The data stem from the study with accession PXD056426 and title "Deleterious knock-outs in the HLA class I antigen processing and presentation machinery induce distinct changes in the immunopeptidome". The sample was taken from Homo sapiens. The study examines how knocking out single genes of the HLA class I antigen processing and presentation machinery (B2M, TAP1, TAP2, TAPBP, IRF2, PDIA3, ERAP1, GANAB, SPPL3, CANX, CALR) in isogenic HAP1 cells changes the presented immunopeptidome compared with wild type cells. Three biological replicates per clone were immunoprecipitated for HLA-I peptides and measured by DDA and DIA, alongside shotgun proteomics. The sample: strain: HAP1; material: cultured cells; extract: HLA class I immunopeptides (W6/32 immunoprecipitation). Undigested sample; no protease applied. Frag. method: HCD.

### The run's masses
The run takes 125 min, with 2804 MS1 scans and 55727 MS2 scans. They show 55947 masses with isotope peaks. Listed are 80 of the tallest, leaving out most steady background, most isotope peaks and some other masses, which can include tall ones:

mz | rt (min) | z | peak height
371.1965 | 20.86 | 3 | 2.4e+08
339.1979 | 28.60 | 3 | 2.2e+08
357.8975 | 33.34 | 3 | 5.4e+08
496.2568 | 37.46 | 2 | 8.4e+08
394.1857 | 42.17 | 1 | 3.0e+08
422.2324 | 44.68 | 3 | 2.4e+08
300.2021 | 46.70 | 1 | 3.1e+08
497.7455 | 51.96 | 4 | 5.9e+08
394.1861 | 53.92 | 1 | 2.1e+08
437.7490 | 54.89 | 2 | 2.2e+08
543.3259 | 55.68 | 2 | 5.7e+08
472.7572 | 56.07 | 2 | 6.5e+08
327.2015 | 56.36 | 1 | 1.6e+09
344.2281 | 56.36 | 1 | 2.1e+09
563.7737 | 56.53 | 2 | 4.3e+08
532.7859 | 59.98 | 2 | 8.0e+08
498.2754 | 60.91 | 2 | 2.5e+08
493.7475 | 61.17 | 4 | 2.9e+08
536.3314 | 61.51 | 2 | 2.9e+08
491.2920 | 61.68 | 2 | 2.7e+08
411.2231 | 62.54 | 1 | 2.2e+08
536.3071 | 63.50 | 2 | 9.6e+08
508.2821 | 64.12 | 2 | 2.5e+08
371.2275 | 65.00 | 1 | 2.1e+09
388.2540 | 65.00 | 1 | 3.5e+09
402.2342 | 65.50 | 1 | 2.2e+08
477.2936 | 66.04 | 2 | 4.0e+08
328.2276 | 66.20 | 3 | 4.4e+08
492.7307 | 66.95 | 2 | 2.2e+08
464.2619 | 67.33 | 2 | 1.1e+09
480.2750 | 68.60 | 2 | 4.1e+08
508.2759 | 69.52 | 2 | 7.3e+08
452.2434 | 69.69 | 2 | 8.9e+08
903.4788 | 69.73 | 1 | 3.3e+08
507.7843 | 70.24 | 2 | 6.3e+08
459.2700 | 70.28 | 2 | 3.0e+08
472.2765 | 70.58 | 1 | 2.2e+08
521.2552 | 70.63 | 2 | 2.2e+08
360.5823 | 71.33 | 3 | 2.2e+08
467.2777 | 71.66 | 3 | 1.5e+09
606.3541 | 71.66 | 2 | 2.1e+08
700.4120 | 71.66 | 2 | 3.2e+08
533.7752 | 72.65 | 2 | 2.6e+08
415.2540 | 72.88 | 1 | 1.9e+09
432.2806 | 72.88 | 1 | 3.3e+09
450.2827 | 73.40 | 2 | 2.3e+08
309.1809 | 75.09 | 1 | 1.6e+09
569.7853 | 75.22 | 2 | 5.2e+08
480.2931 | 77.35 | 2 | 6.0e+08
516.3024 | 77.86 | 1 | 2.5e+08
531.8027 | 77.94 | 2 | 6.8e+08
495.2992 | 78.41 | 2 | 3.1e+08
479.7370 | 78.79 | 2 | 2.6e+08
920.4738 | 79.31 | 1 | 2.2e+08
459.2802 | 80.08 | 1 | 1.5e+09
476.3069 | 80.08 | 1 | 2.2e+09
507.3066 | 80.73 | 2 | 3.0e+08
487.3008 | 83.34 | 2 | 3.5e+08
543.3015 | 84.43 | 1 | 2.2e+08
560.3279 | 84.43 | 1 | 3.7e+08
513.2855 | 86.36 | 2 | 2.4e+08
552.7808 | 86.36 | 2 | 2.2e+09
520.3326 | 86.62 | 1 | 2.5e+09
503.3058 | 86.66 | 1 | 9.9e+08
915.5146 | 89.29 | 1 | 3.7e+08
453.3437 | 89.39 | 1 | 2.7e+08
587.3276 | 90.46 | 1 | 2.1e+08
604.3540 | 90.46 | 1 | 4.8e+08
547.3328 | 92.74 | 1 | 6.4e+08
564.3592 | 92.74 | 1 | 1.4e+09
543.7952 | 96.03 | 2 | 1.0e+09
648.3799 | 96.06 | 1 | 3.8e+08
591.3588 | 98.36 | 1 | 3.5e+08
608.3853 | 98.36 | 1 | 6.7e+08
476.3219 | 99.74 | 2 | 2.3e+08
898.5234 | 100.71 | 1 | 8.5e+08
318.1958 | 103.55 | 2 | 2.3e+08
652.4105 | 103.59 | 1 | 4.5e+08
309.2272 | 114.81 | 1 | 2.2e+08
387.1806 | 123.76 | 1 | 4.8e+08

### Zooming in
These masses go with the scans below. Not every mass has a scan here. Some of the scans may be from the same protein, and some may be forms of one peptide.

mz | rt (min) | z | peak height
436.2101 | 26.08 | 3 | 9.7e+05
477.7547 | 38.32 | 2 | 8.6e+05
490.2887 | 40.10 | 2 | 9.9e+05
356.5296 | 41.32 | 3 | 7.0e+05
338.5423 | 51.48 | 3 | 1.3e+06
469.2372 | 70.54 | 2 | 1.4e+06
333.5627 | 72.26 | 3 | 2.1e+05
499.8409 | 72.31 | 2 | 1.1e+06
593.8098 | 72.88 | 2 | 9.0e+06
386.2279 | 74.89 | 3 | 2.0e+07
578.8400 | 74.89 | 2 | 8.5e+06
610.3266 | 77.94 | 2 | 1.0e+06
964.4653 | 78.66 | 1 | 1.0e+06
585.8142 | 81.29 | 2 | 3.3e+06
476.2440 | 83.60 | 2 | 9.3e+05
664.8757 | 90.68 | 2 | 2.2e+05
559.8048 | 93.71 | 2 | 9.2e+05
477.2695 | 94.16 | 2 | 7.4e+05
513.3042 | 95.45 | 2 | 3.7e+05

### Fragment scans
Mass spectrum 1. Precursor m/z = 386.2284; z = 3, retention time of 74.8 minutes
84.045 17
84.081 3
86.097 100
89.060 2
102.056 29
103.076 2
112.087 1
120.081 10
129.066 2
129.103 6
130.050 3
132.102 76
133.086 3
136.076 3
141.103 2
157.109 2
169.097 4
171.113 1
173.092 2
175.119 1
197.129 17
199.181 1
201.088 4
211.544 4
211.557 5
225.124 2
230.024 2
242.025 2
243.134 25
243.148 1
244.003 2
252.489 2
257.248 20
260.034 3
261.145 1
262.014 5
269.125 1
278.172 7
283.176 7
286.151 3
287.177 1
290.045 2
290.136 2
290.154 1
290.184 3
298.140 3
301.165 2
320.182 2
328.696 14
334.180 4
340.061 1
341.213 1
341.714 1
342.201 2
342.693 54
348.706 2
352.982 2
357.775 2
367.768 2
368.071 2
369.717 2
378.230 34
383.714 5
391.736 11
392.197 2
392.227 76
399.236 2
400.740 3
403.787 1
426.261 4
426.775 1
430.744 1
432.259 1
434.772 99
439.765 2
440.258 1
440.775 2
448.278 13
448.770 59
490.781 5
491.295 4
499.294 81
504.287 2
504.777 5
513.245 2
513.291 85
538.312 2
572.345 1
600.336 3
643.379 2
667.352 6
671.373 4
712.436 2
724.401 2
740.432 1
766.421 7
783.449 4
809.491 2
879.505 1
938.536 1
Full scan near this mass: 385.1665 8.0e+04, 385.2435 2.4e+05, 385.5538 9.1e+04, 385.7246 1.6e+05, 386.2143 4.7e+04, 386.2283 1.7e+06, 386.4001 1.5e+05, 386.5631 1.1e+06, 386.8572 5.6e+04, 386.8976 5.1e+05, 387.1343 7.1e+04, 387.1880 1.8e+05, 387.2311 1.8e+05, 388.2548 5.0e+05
Candidate sequences: {"RELREVIEL": "99%"}
Interpreted peaks:
132.10	y1
261.15	y2
286.15	b2
399.24	b3
278.17	b4^2+
342.69	b5^2+
783.45	b6
392.23	b6^2+
448.77	b7^2+
513.29	b8^2+
243.13	y2-H2O
740.43	y6-H2O
269.13	b2-NH3
538.31	b4-NH3
667.35	b5-NH3
334.18	b5-NH3^2+
766.42	b6-NH3
383.71	b6-NH3^2+
879.51	b7-NH3
439.77	b7-H2O^2+
440.26	b7-NH3^2+
504.29	b8-H2O^2+
504.78	b8-NH3^2+
342.20	int. EVI
84.05	imm(E-H2O)
86.10	imm(L/I)
102.06	imm(E)
112.09	imm(R-NH3)

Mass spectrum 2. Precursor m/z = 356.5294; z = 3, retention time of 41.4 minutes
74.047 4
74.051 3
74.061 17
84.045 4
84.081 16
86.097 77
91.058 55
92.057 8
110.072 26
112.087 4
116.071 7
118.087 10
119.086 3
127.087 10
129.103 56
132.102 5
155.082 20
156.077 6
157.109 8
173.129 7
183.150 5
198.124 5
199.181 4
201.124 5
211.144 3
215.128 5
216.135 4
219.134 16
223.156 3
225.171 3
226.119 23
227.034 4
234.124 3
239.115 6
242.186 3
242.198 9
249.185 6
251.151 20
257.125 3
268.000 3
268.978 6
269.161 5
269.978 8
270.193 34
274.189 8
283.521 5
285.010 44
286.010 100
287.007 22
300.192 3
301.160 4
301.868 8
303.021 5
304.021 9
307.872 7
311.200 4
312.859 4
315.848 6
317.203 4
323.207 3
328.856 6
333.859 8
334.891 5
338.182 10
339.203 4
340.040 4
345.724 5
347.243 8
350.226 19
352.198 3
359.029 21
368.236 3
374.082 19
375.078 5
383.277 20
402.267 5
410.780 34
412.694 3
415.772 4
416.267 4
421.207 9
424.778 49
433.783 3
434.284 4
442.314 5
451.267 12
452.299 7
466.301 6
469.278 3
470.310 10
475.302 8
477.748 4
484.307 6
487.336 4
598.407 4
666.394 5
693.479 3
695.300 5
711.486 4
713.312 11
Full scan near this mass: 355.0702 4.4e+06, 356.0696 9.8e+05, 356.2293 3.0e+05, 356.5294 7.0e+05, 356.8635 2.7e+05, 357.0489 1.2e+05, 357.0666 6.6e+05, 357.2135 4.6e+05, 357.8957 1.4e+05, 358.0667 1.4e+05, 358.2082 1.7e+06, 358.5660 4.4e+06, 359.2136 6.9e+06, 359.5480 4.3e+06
Candidate sequences: {"ILKEEGEHI": "90%"}
Interpreted peaks:
132.10	y1
269.16	y2
713.31	y6
421.21	y7^2+
477.75	y8^2+
251.15	y2-H2O
695.30	y6-H2O
412.69	y7-NH3^2+
466.30	b4-H2O
199.18	a2
84.05	imm(E-H2O)
84.08	imm(K-NH3)
86.10	imm(L/I)
110.07	imm(H)
Another precursor seems to contribute: RILSKLHTV, 3+, precursor 356.23. Ions: y1 118.09, y2 219.13, b2 270.19, b3 383.28, y4 469.28, b4 470.31, b5 598.41, b6 711.49

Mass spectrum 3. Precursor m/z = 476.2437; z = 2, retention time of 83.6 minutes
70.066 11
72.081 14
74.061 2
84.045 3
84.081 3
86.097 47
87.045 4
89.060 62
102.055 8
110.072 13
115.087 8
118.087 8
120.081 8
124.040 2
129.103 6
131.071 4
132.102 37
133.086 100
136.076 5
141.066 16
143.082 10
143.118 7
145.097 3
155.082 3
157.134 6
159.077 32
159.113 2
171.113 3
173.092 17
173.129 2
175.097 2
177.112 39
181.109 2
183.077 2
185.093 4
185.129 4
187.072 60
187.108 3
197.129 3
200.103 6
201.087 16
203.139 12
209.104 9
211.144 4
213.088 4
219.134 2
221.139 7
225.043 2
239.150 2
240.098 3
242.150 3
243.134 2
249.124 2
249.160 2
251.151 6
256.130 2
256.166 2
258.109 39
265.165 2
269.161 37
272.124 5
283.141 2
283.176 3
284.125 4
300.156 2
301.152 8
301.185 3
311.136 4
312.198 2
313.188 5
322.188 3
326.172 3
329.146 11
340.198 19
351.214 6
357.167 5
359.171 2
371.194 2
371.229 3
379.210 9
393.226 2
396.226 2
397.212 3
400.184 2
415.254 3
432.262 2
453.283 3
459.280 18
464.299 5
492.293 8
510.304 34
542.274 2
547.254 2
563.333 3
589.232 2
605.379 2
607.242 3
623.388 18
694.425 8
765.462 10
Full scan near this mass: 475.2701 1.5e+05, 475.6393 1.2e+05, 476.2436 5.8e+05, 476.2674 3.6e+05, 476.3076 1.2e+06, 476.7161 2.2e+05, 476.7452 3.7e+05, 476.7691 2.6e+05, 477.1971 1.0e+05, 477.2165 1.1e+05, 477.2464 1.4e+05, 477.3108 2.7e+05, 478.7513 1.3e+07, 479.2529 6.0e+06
Candidate sequences: {"AEAQFTTAL": "95%"}
Interpreted peaks:
132.10	y1
203.14	y2
201.09	b2
272.12	b3
400.18	b4
547.25	b5
185.13	y2-H2O
183.08	b2-H2O
173.09	a2
74.06	imm(T)
84.05	imm(E-H2O)
86.10	imm(L/I)
102.06	imm(E)
120.08	imm(F)
Another precursor seems to contribute: GEAALGIAHL, 2+, precursor 476.27. Ions: b2 187.07, b3 258.11, y2 269.16, b4 329.15, y3 340.20, y4 453.28, y5 510.30, y6 623.39, y7 694.43, y8 765.46

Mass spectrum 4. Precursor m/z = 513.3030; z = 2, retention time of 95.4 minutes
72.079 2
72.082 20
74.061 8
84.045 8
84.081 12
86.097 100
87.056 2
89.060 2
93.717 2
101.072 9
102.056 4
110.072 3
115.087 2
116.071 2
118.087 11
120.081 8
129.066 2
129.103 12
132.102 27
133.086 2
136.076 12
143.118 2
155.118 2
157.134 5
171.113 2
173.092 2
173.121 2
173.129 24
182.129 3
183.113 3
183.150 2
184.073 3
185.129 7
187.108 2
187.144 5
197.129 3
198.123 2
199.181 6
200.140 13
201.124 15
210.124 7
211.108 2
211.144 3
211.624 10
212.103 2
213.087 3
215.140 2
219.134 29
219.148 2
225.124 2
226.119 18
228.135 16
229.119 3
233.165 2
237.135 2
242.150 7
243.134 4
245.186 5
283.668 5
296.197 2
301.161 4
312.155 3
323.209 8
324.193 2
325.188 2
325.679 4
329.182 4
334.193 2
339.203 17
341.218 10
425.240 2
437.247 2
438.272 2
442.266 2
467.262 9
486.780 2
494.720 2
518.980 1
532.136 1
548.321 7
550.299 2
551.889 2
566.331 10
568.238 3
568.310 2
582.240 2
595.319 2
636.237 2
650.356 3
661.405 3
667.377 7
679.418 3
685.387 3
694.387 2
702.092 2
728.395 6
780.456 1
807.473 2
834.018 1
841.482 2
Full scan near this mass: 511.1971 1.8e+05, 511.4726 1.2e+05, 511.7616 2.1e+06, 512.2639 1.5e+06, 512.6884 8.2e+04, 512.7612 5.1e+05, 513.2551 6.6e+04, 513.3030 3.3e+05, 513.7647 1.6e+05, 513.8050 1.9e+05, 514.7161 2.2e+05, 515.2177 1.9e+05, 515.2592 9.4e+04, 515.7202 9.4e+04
Candidate sequences: {"QVIPQLQTV": "98%"}
Interpreted peaks:
118.09	y1
219.13	y2
685.39	y6
228.14	b2
341.22	b3
438.27	b4
566.33	b5
679.42	b6
807.47	b7
201.12	y2-H2O
329.18	y3-H2O
442.27	y4-H2O
667.38	y6-H2O
780.46	y7-H2O
210.12	b2-H2O
211.11	b2-NH3
323.21	b3-H2O
324.19	b3-NH3
548.32	b5-H2O
661.41	b6-H2O
101.07	a1
200.14	a2
183.15	int. IP-CO
198.12	int. PQ-CO
211.14	int. IP
226.12	int. PQ
242.15	int. QL
339.20	int. IPQ
467.26	int. PQLQ
568.31	int. PQLQT
72.08	imm(V)
74.06	imm(T)
84.05	imm(Q-NH3)
86.10	imm(L/I)

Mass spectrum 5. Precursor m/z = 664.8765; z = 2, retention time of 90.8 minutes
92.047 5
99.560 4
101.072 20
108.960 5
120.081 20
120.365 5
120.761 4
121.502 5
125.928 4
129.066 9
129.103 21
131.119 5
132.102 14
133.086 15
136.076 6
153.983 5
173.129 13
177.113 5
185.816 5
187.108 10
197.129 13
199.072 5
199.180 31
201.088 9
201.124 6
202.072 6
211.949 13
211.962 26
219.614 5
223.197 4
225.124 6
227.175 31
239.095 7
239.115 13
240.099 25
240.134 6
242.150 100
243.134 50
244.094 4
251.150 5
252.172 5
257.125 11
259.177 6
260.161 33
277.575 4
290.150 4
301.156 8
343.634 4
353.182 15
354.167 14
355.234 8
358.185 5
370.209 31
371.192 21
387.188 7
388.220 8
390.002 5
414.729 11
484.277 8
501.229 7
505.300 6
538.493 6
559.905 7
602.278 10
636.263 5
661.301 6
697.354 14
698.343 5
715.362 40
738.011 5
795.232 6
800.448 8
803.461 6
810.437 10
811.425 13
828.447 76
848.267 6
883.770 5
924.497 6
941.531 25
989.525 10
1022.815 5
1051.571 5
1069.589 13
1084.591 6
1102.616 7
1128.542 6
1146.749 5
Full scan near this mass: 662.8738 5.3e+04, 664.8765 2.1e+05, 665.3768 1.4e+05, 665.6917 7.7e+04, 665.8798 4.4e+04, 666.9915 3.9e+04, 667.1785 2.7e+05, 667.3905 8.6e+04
Candidate sequences: {"KEENTIILQQL": "99%"}
Interpreted peaks:
132.10	y1
260.16	y2
388.22	y3
387.19	b3
501.23	b4
602.28	b5
715.36	b6
358.19	b6^2+
828.45	b7
414.73	b7^2+
941.53	b8
1069.59	b9
242.15	y2-H2O
243.13	y2-NH3
370.21	y3-H2O
371.19	y3-NH3
484.28	y4-NH3
240.13	b2-H2O
697.35	b6-H2O
698.34	b6-NH3
810.44	b7-H2O
811.43	b7-NH3
924.50	b8-NH3
1051.57	b9-H2O
800.45	a7
355.23	int. ILQ
101.07	imm(Q)

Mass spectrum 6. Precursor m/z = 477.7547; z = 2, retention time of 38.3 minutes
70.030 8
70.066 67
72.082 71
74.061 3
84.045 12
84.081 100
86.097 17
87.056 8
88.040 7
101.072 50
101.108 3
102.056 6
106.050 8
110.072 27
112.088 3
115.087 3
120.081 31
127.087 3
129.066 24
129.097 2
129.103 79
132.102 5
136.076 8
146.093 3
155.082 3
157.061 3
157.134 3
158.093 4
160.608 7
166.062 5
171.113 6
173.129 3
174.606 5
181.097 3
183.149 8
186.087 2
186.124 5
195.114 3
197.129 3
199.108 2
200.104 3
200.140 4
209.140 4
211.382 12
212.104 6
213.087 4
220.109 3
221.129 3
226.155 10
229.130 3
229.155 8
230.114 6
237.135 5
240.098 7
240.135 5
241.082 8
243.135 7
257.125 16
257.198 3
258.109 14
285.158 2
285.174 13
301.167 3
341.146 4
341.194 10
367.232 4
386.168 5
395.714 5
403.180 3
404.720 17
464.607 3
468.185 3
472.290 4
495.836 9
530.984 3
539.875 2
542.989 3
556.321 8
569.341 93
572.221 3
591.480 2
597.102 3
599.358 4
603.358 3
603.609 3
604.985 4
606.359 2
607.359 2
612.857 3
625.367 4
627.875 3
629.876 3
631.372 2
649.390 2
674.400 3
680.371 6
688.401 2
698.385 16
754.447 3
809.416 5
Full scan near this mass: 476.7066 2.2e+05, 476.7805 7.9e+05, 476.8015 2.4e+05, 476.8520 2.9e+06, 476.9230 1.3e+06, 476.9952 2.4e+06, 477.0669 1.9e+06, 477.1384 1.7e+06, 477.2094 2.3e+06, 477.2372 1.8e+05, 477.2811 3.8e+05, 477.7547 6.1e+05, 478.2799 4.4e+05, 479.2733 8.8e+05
Candidate sequences: {"GAQEPSRPL": "99%"}
Interpreted peaks:
132.10	y1
229.16	y2
472.29	y4
569.34	y5
285.17	y5^2+
698.39	y6
129.07	b2
257.13	b3
386.17	b4
680.37	y6-H2O
809.42	y7-NH3
404.72	y7-H2O^2+
240.10	b3-NH3
101.07	a2
229.13	a3
341.19	int. PSR
70.07	imm(P)
84.05	imm(E-H2O)
86.10	imm(L/I)
102.06	imm(E)
112.09	imm(R-NH3)

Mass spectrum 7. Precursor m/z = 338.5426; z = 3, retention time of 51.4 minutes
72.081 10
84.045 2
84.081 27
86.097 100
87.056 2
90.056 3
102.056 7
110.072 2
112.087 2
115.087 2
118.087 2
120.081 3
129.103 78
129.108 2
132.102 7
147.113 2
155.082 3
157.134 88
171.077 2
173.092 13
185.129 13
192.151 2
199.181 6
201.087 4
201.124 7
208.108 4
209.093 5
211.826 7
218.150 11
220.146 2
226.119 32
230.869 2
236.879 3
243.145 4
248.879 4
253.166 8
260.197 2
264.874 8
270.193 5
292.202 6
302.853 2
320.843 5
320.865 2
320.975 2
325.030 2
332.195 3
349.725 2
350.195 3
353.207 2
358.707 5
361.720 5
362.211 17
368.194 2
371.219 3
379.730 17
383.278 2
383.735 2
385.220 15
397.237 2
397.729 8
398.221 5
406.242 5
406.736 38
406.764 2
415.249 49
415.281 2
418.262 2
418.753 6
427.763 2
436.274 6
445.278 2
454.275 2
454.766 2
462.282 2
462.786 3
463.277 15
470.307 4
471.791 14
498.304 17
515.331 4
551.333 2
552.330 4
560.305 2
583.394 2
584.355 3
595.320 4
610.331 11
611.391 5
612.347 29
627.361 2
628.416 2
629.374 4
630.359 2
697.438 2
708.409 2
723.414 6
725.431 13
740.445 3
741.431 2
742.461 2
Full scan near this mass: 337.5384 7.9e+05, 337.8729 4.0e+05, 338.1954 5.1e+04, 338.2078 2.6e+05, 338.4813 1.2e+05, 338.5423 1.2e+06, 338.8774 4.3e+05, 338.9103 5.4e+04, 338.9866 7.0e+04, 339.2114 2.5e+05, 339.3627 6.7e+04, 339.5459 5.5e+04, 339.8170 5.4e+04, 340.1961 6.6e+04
Candidate sequences: {"ALLRDLNKA": "99%"}
Interpreted peaks:
90.06	y1
218.15	y2
332.20	y3
445.28	y4
560.31	y5
358.71	y6^2+
415.25	y7^2+
471.79	y8^2+
185.13	b2
462.79	b8^2+
201.12	y2-NH3
350.20	y6-NH3^2+
406.24	y7-H2O^2+
406.74	y7-NH3^2+
463.28	y8-NH3^2+
551.33	b5-H2O
454.28	b8-NH3^2+
157.13	a2
243.15	int. NK
270.19	int. LR
383.28	int. LLR
385.22	int. LRD
498.30	int. LLRD
84.08	imm(K-NH3)
86.10	imm(L/I)
87.06	imm(N)
112.09	imm(R-NH3)

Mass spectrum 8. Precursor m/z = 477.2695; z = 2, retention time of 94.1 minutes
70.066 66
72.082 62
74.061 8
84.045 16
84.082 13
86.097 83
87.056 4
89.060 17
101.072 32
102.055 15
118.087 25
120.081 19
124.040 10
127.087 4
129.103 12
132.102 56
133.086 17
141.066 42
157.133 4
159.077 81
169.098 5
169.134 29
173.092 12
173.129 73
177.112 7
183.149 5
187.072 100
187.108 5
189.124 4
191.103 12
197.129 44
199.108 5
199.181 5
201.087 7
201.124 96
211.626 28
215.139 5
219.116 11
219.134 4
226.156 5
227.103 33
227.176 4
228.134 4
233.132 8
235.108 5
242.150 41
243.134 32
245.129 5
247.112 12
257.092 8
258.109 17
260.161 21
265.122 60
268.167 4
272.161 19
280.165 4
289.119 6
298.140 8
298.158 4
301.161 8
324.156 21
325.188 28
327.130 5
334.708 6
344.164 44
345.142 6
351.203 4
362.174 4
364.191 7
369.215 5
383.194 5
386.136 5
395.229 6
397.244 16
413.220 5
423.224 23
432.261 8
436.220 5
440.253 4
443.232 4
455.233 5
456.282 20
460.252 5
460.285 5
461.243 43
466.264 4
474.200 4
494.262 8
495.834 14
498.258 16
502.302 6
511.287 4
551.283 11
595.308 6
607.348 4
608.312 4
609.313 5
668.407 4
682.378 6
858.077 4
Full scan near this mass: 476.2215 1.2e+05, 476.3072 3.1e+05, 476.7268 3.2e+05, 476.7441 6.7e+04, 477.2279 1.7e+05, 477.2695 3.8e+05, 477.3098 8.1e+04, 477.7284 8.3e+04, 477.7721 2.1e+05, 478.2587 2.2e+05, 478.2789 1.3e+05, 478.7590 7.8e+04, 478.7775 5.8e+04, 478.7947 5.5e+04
Candidate sequences: {"SLAPEPVQI": "99%"}
Interpreted peaks:
132.10	y1
260.16	y2
456.28	y4
682.38	y6
201.12	b2
272.16	b3
369.22	b4
498.26	b5
595.31	b6
242.15	y2-H2O
243.13	y2-NH3
351.20	b4-H2O
173.13	a2
298.14	int. APE
324.16	int. PEP
325.19	int. PVQ
423.22	int. PEPV
551.28	int. PEPVQ
70.07	imm(P)
72.08	imm(V)
84.05	imm(E-H2O)
86.10	imm(L/I)
101.07	imm(Q)
102.06	imm(E)
Another precursor seems to contribute: GEASFPVM(ox)V, 2+, precursor 476.73. Ions: y1 118.09, b2 187.07, b3 258.11, y2 265.12, b4 345.14, y3 364.19, y4 461.24, y5 608.31

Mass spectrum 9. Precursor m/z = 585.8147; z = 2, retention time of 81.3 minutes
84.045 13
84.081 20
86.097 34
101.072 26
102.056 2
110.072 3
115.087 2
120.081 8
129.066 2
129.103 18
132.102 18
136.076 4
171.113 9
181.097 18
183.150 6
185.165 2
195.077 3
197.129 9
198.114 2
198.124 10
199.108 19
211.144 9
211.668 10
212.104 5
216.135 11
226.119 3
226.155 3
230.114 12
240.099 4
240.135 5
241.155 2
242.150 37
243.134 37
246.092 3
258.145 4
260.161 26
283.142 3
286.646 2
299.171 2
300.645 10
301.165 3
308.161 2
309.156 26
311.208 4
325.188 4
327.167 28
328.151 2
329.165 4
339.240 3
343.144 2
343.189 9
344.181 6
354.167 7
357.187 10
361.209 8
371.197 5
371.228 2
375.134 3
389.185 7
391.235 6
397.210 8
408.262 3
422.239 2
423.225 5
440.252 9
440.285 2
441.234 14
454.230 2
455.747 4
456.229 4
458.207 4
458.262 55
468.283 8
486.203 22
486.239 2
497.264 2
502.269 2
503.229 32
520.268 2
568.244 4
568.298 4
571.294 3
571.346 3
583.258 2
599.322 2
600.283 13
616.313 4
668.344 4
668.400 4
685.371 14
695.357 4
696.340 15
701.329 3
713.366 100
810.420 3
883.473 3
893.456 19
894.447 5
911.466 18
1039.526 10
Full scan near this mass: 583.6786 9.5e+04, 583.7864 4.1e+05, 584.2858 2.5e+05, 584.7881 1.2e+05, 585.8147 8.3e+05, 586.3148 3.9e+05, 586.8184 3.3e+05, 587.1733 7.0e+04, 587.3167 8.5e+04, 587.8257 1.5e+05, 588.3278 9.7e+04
Candidate sequences: {"KEMNPLPTQL": "99%"}
Interpreted peaks:
132.10	y1
260.16	y2
361.21	y3
458.26	y4
571.35	y5
668.40	y6
258.15	b2
389.19	b3
503.23	b4
600.28	b5
300.65	b5^2+
713.37	b6
357.19	b6^2+
810.42	b7
911.47	b8
1039.53	b9
520.27	b9^2+
242.15	y2-H2O
243.13	y2-NH3
344.18	y3-NH3
440.25	y4-H2O
441.23	y4-NH3
240.14	b2-H2O
486.20	b4-NH3
583.26	b5-NH3
695.36	b6-H2O
696.34	b6-NH3
893.46	b8-H2O
894.45	b8-NH3
685.37	a6
883.47	a8
171.11	int. PT-CO
181.10	int. PT-H2O
183.15	int. PL-CO
199.11	int. PT
211.14	int. PL
212.10	int. NP
230.11	int. TQ
246.09	int. MN
309.16	int. PTQ-H2O
325.19	int. NPL
327.17	int. PTQ
343.14	int. MNP
375.13	int. EMN
422.24	int. NPLP
456.23	int. MNPL
84.05	imm(E-H2O)
84.08	imm(K-NH3)
86.10	imm(L/I)
101.07	imm(Q)
102.06	imm(E)

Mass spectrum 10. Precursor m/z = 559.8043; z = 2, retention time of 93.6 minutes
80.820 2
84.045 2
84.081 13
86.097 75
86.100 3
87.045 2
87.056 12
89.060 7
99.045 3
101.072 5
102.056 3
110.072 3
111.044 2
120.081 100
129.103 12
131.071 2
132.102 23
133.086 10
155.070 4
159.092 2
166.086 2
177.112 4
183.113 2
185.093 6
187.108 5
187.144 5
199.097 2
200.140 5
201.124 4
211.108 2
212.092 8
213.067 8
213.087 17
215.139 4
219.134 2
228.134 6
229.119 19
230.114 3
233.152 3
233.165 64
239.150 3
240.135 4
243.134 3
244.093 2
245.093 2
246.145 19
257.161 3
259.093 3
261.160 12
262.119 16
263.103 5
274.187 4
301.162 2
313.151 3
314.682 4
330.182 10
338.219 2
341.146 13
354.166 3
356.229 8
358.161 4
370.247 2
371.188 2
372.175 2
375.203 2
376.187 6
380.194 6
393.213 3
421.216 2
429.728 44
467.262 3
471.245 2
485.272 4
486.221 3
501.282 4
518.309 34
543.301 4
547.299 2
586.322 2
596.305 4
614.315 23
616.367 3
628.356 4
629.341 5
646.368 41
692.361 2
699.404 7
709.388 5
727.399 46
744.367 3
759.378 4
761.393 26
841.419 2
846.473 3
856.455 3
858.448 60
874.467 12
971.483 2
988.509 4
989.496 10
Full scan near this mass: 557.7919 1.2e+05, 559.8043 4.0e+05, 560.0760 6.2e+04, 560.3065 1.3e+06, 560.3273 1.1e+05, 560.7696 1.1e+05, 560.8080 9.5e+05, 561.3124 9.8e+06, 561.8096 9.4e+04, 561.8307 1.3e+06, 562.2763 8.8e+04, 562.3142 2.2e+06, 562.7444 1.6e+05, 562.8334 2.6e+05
Candidate sequences: {"FIPDQPFRV": "99%"}
Interpreted peaks:
274.19	y2
518.31	y4
646.37	y5
761.39	y6
858.45	y7
429.73	y7^2+
261.16	b2
257.16	y2-NH3
501.28	y4-NH3
629.34	y5-NH3
744.37	y6-NH3
841.42	y7-NH3
421.22	y7-NH3^2+
233.17	a2
185.09	int. PD-CO
213.09	int. PD
244.09	int. DQ
341.15	int. PDQ
84.05	imm(Q-NH3)
86.10	imm(L/I)
101.07	imm(Q)
120.08	imm(F)

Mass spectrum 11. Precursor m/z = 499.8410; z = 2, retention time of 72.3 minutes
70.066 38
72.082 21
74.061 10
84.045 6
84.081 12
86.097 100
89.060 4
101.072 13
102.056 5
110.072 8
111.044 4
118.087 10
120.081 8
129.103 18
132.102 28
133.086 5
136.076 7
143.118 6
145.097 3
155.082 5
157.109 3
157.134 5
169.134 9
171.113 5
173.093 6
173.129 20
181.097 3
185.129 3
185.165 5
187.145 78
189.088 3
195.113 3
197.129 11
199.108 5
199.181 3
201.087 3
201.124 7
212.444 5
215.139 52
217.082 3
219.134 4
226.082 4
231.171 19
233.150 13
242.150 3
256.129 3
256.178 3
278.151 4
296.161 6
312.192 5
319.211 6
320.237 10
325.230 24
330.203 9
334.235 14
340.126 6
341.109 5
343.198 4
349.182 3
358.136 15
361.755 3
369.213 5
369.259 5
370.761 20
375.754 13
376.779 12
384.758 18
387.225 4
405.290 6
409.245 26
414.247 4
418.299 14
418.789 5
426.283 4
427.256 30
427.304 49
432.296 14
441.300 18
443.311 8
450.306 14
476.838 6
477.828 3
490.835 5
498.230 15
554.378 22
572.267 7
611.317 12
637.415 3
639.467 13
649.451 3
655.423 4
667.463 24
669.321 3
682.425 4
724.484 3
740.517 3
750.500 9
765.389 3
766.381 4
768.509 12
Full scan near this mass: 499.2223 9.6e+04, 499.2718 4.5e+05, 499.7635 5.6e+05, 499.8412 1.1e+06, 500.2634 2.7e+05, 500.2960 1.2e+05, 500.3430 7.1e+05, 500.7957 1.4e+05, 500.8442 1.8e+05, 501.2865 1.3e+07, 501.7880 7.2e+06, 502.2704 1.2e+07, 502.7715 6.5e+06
Candidate sequences: {"RVLGKITLV": "99%"}
Interpreted peaks:
118.09	y1
231.17	y2
256.18	b2
369.26	b3
426.28	b4
554.38	b5
667.46	b6
334.24	b6^2+
768.51	b7
384.76	b7^2+
441.30	b8^2+
649.45	b6-H2O
325.23	b6-H2O^2+
750.50	b7-H2O
375.75	b7-H2O^2+
432.30	b8-H2O^2+
639.47	a6
740.52	a7
490.84	precursor-H2O^2+
72.08	imm(V)
74.06	imm(T)
84.08	imm(K-NH3)
86.10	imm(L/I)

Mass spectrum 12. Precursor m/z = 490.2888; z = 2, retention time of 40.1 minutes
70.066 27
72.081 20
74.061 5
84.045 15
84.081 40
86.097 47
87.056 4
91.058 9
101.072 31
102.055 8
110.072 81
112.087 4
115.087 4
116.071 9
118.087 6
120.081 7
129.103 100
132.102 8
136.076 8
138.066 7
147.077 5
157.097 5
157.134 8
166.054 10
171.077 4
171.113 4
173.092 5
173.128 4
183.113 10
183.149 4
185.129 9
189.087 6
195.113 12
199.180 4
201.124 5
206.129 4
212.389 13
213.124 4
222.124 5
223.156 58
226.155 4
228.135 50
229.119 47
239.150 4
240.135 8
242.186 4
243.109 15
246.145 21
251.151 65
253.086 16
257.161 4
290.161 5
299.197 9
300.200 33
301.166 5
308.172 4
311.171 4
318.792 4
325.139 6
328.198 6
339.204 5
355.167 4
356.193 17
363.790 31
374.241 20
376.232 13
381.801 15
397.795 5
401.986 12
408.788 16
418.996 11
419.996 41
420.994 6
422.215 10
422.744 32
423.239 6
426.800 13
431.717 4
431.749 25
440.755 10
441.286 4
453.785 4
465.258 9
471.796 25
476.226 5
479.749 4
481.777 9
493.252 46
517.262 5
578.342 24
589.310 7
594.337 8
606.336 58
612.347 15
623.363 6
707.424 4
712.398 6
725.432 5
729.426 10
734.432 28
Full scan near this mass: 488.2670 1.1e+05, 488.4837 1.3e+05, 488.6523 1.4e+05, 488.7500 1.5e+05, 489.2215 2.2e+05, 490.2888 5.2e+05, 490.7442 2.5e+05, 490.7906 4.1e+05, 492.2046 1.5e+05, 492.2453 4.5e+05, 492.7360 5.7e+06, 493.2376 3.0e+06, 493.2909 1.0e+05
Candidate sequences: {"HLGNAIKQV": "99%"}
Interpreted peaks:
118.09	y1
246.15	y2
374.24	y3
729.43	y7
251.15	b2
308.17	b3
422.22	b4
493.25	b5
606.34	b6
734.43	b7
431.75	b8^2+
228.14	y2-H2O
229.12	y2-NH3
712.40	y7-NH3
290.16	b3-H2O
476.23	b5-NH3
589.31	b6-NH3
422.74	b8-H2O^2+
423.24	b8-NH3^2+
223.16	a2
465.26	a5
578.34	a6
481.78	precursor-NH3^2+
157.13	int. AI-CO
171.11	int. LG
185.13	int. AI
242.19	int. IK
243.11	int. GNA
257.16	int. KQ
356.19	int. LGNA
441.29	int. AIKQ
72.08	imm(V)
84.05	imm(Q-NH3)
84.08	imm(K-NH3)
86.10	imm(L/I)
87.06	imm(N)
101.07	imm(Q)
110.07	imm(H)

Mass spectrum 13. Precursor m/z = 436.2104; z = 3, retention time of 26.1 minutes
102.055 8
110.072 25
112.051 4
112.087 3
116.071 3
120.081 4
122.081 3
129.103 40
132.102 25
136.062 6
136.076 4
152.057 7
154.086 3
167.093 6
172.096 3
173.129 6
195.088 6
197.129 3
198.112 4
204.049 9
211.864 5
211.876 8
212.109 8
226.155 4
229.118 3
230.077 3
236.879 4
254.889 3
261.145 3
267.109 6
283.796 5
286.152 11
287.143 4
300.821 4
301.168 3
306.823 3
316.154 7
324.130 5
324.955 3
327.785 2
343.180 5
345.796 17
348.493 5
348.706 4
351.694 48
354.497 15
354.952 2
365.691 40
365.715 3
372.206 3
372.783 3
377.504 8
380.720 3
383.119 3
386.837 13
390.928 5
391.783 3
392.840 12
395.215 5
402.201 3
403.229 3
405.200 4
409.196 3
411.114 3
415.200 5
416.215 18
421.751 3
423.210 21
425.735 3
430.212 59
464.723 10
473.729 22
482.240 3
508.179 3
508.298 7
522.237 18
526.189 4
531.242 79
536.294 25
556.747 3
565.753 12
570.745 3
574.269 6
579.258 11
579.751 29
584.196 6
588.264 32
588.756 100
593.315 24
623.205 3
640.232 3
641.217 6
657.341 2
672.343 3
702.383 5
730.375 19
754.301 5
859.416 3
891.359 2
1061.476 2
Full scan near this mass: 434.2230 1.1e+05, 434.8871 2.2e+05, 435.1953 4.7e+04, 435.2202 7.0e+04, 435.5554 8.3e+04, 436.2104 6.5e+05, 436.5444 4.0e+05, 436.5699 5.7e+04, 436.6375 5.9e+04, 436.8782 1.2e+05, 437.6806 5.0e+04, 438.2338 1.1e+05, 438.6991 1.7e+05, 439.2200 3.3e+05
Candidate sequences: {"REHLGHESDNL": "99%"}
Interpreted peaks:
132.10	y1
286.15	b2
423.21	b3
212.11	b3^2+
536.29	b4
593.32	b5
730.38	b6
365.69	b6^2+
859.42	b7
430.21	b7^2+
473.73	b8^2+
1061.48	b9
531.24	b9^2+
588.26	b10^2+
229.12	y2-NH3
754.30	y7-NH3
405.20	b3-H2O
464.72	b8-H2O^2+
522.24	b9-H2O^2+
579.26	b10-H2O^2+
579.75	b10-NH3^2+
395.22	a3
508.30	a4
702.38	a6
167.09	int. GH-CO
195.09	int. GH
230.08	int. DN
267.11	int. EH
324.13	int. GHE
102.06	imm(E)
110.07	imm(H)
112.09	imm(R-NH3)

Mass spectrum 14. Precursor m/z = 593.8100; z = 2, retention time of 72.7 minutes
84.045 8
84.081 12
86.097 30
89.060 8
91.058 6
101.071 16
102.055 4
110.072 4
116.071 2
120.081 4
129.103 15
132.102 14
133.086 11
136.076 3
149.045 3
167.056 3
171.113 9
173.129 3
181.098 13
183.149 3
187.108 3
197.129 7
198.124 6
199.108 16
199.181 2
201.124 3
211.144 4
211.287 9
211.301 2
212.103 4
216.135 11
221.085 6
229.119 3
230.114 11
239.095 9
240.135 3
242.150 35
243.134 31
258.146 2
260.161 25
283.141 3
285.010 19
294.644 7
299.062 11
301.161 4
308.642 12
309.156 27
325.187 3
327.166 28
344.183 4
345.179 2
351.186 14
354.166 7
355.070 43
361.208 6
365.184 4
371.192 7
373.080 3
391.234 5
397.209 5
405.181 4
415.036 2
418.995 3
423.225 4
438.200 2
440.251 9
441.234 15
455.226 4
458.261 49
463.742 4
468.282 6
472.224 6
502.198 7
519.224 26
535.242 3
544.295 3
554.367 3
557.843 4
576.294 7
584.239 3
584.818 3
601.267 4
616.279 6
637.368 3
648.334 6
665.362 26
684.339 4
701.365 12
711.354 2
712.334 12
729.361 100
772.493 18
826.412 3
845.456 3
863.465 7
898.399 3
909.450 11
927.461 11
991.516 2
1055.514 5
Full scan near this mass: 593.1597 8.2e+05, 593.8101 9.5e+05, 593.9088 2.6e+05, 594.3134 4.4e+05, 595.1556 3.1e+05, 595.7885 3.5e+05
Relative to scan 9, this peptide measures about 15.99 Da heavier. Shared peaks include scan 9's b2, y1, y2, y3 and y4. Shifted by that mass, divided by the ion's charge: that scan's b3 to 405.18, b4 to 519.22, b5 to 616.28, b5^2+ to 308.64, b6 to 729.36.
Candidate sequences: {"KEM(ox)NPLPTQL": "99%"}
Interpreted peaks:
132.10	y1
260.16	y2
361.21	y3
458.26	y4
258.15	b2
405.18	b3
519.22	b4
616.28	b5
308.64	b5^2+
729.36	b6
365.18	b6^2+
826.41	b7
927.46	b8
1055.51	b9
242.15	y2-H2O
243.13	y2-NH3
344.18	y3-NH3
440.25	y4-H2O
441.23	y4-NH3
240.14	b2-H2O
502.20	b4-NH3
665.36	b6-CH4SO
711.35	b6-H2O
712.33	b6-NH3
863.47	b8-CH4SO
909.45	b8-H2O
455.23	b8-H2O^2+
991.52	b9-CH4SO
701.37	a6
171.11	int. PT-CO
181.10	int. PT-H2O
183.15	int. PL-CO
199.11	int. PT
211.14	int. PL
212.10	int. NP
230.11	int. TQ
309.16	int. PTQ-H2O
325.19	int. NPL
327.17	int. PTQ
472.22	int. M(ox)NPL
84.05	imm(E-H2O)
84.08	imm(K-NH3)
86.10	imm(L/I)
101.07	imm(Q)
102.06	imm(E)

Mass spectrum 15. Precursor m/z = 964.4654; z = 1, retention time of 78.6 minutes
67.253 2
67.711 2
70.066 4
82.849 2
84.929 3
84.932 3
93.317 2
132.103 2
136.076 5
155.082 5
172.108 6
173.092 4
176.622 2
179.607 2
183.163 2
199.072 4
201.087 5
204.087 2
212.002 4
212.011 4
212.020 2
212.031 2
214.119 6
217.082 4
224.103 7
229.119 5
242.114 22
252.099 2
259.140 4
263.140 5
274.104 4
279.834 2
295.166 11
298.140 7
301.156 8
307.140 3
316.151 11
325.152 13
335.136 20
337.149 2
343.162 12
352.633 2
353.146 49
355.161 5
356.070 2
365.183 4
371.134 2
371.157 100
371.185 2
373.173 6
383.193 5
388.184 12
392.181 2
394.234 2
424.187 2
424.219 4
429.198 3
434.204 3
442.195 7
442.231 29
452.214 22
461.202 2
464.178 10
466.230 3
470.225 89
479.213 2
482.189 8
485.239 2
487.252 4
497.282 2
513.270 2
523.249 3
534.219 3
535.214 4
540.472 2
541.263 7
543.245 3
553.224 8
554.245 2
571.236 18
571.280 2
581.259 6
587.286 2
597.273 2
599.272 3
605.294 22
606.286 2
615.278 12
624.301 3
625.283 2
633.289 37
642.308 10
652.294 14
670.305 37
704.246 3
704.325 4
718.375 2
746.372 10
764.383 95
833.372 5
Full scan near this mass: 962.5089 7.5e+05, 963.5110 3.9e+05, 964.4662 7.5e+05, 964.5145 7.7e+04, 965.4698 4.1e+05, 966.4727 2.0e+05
Candidate sequences: {"AEPGSEVYL": "99%"}
Interpreted peaks:
132.10	y1
295.17	y2
394.23	y3
764.38	y7
201.09	b2
298.14	b3
355.16	b4
442.20	b5
571.24	b6
670.31	b7
833.37	b8
746.37	y7-H2O
337.15	b4-H2O
424.19	b5-H2O
553.22	b6-H2O
652.29	b7-H2O
173.09	a2
543.25	a6
642.31	a7
224.10	int. PGS-H2O
242.11	int. PGS
274.10	int. GSE
316.15	int. SEV
371.16	int. EPGS
373.17	int. GSEV
392.18	int. EVY
470.23	int. PGSEV
479.21	int. SEVY
633.29	int. PGSEVY
70.07	imm(P)
136.08	imm(Y)

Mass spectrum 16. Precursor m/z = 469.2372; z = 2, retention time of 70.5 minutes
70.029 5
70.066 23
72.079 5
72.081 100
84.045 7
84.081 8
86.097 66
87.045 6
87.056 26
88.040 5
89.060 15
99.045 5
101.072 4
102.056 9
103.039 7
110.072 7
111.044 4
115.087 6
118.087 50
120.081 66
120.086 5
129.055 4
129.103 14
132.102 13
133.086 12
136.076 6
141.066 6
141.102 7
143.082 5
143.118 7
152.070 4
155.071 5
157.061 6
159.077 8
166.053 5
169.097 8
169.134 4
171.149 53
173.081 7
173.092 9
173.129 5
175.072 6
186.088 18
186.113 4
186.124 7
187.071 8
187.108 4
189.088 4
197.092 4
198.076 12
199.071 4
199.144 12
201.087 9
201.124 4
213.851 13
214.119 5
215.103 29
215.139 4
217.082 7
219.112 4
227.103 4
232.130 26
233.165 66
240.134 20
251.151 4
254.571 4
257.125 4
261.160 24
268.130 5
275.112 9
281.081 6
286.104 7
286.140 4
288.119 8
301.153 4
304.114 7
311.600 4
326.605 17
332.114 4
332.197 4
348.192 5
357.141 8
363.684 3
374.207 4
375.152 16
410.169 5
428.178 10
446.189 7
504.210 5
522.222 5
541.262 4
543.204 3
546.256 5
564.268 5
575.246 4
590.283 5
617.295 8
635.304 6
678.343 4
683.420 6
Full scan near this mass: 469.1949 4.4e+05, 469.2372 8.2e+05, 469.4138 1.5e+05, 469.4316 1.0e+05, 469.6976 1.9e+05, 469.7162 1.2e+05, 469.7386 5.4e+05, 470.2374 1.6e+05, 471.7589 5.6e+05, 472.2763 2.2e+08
Candidate sequences: {"FLSSEAANV": "99%"}
Interpreted peaks:
118.09	y1
232.13	y2
374.21	y4
590.28	y6
261.16	b2
348.19	b3
564.27	b5
635.30	b6
214.12	y2-H2O
215.10	y2-NH3
286.14	y3-NH3
546.26	b5-H2O
617.30	b6-H2O
233.17	a2
115.09	int. AA-CO
143.08	int. AA
157.06	int. SS-H2O
173.09	int. EA-CO
173.13	int. LS-CO
175.07	int. SS
186.09	int. AN
189.09	int. SE-CO
199.07	int. SE-H2O
201.09	int. EA
201.12	int. LS
217.08	int. SE
257.13	int. AAN
286.10	int. SSE-H2O
288.12	int. SEA
304.11	int. SSE
375.15	int. SSEA
72.08	imm(V)
84.05	imm(E-H2O)
86.10	imm(L/I)
87.06	imm(N)
102.06	imm(E)
120.08	imm(F)

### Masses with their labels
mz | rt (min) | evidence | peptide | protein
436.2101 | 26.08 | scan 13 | REHLGHESDNL | CIAPIN1
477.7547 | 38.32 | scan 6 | GAQEPSRPL | TNFAIP2
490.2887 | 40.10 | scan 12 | HLGNAIKQV | NUP88
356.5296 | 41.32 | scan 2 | ILKEEGEHI | NUP88
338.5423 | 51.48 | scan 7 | ALLRDLNKA | MAU2
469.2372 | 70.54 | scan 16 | FLSSEAANV | TNFAIP2
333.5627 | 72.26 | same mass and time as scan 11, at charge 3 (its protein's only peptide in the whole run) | RVLGKITLV | ACOT13 (rests on one peptide)
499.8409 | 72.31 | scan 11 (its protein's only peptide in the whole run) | RVLGKITLV | ACOT13 (rests on one peptide)
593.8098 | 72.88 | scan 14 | KEM(ox)NPLPTQL | HUNK
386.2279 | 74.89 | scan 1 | RELREVIEL | PSMC6
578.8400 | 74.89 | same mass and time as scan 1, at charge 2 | RELREVIEL | PSMC6
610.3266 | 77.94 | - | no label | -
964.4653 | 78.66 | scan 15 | AEPGSEVYL | AGL
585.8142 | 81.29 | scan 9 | KEMNPLPTQL | HUNK
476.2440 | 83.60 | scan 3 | AEAQFTTAL | MAU2
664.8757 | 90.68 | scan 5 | KEENTIILQQL | NLN
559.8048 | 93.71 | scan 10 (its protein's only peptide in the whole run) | FIPDQPFRV | LGALSL (rests on one peptide)
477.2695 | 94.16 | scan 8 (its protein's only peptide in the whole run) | SLAPEPVQI | BLTP3A (rests on one peptide)
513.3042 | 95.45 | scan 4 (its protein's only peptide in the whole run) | QVIPQLQTV | SP4 (rests on one peptide)

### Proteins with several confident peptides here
- Scans 2 and 12: 2 peptides of Nuclear pore complex protein Nup88 (NUP88, Q99567). These scans cover residues 674-682 and 717-725 of its 741 residues.
- Scans 3 and 7: 2 peptides of MAU2 chromatid cohesion factor homolog (MAU2, Q9Y6X3). These scans cover residues 398-406 and 543-551 of its 613 residues.
- Scans 6 and 16: 2 peptides of Tumor necrosis factor alpha-induced protein 2 (TNFAIP2, Q03169). These scans cover residues 320-328 and 639-647 of its 654 residues.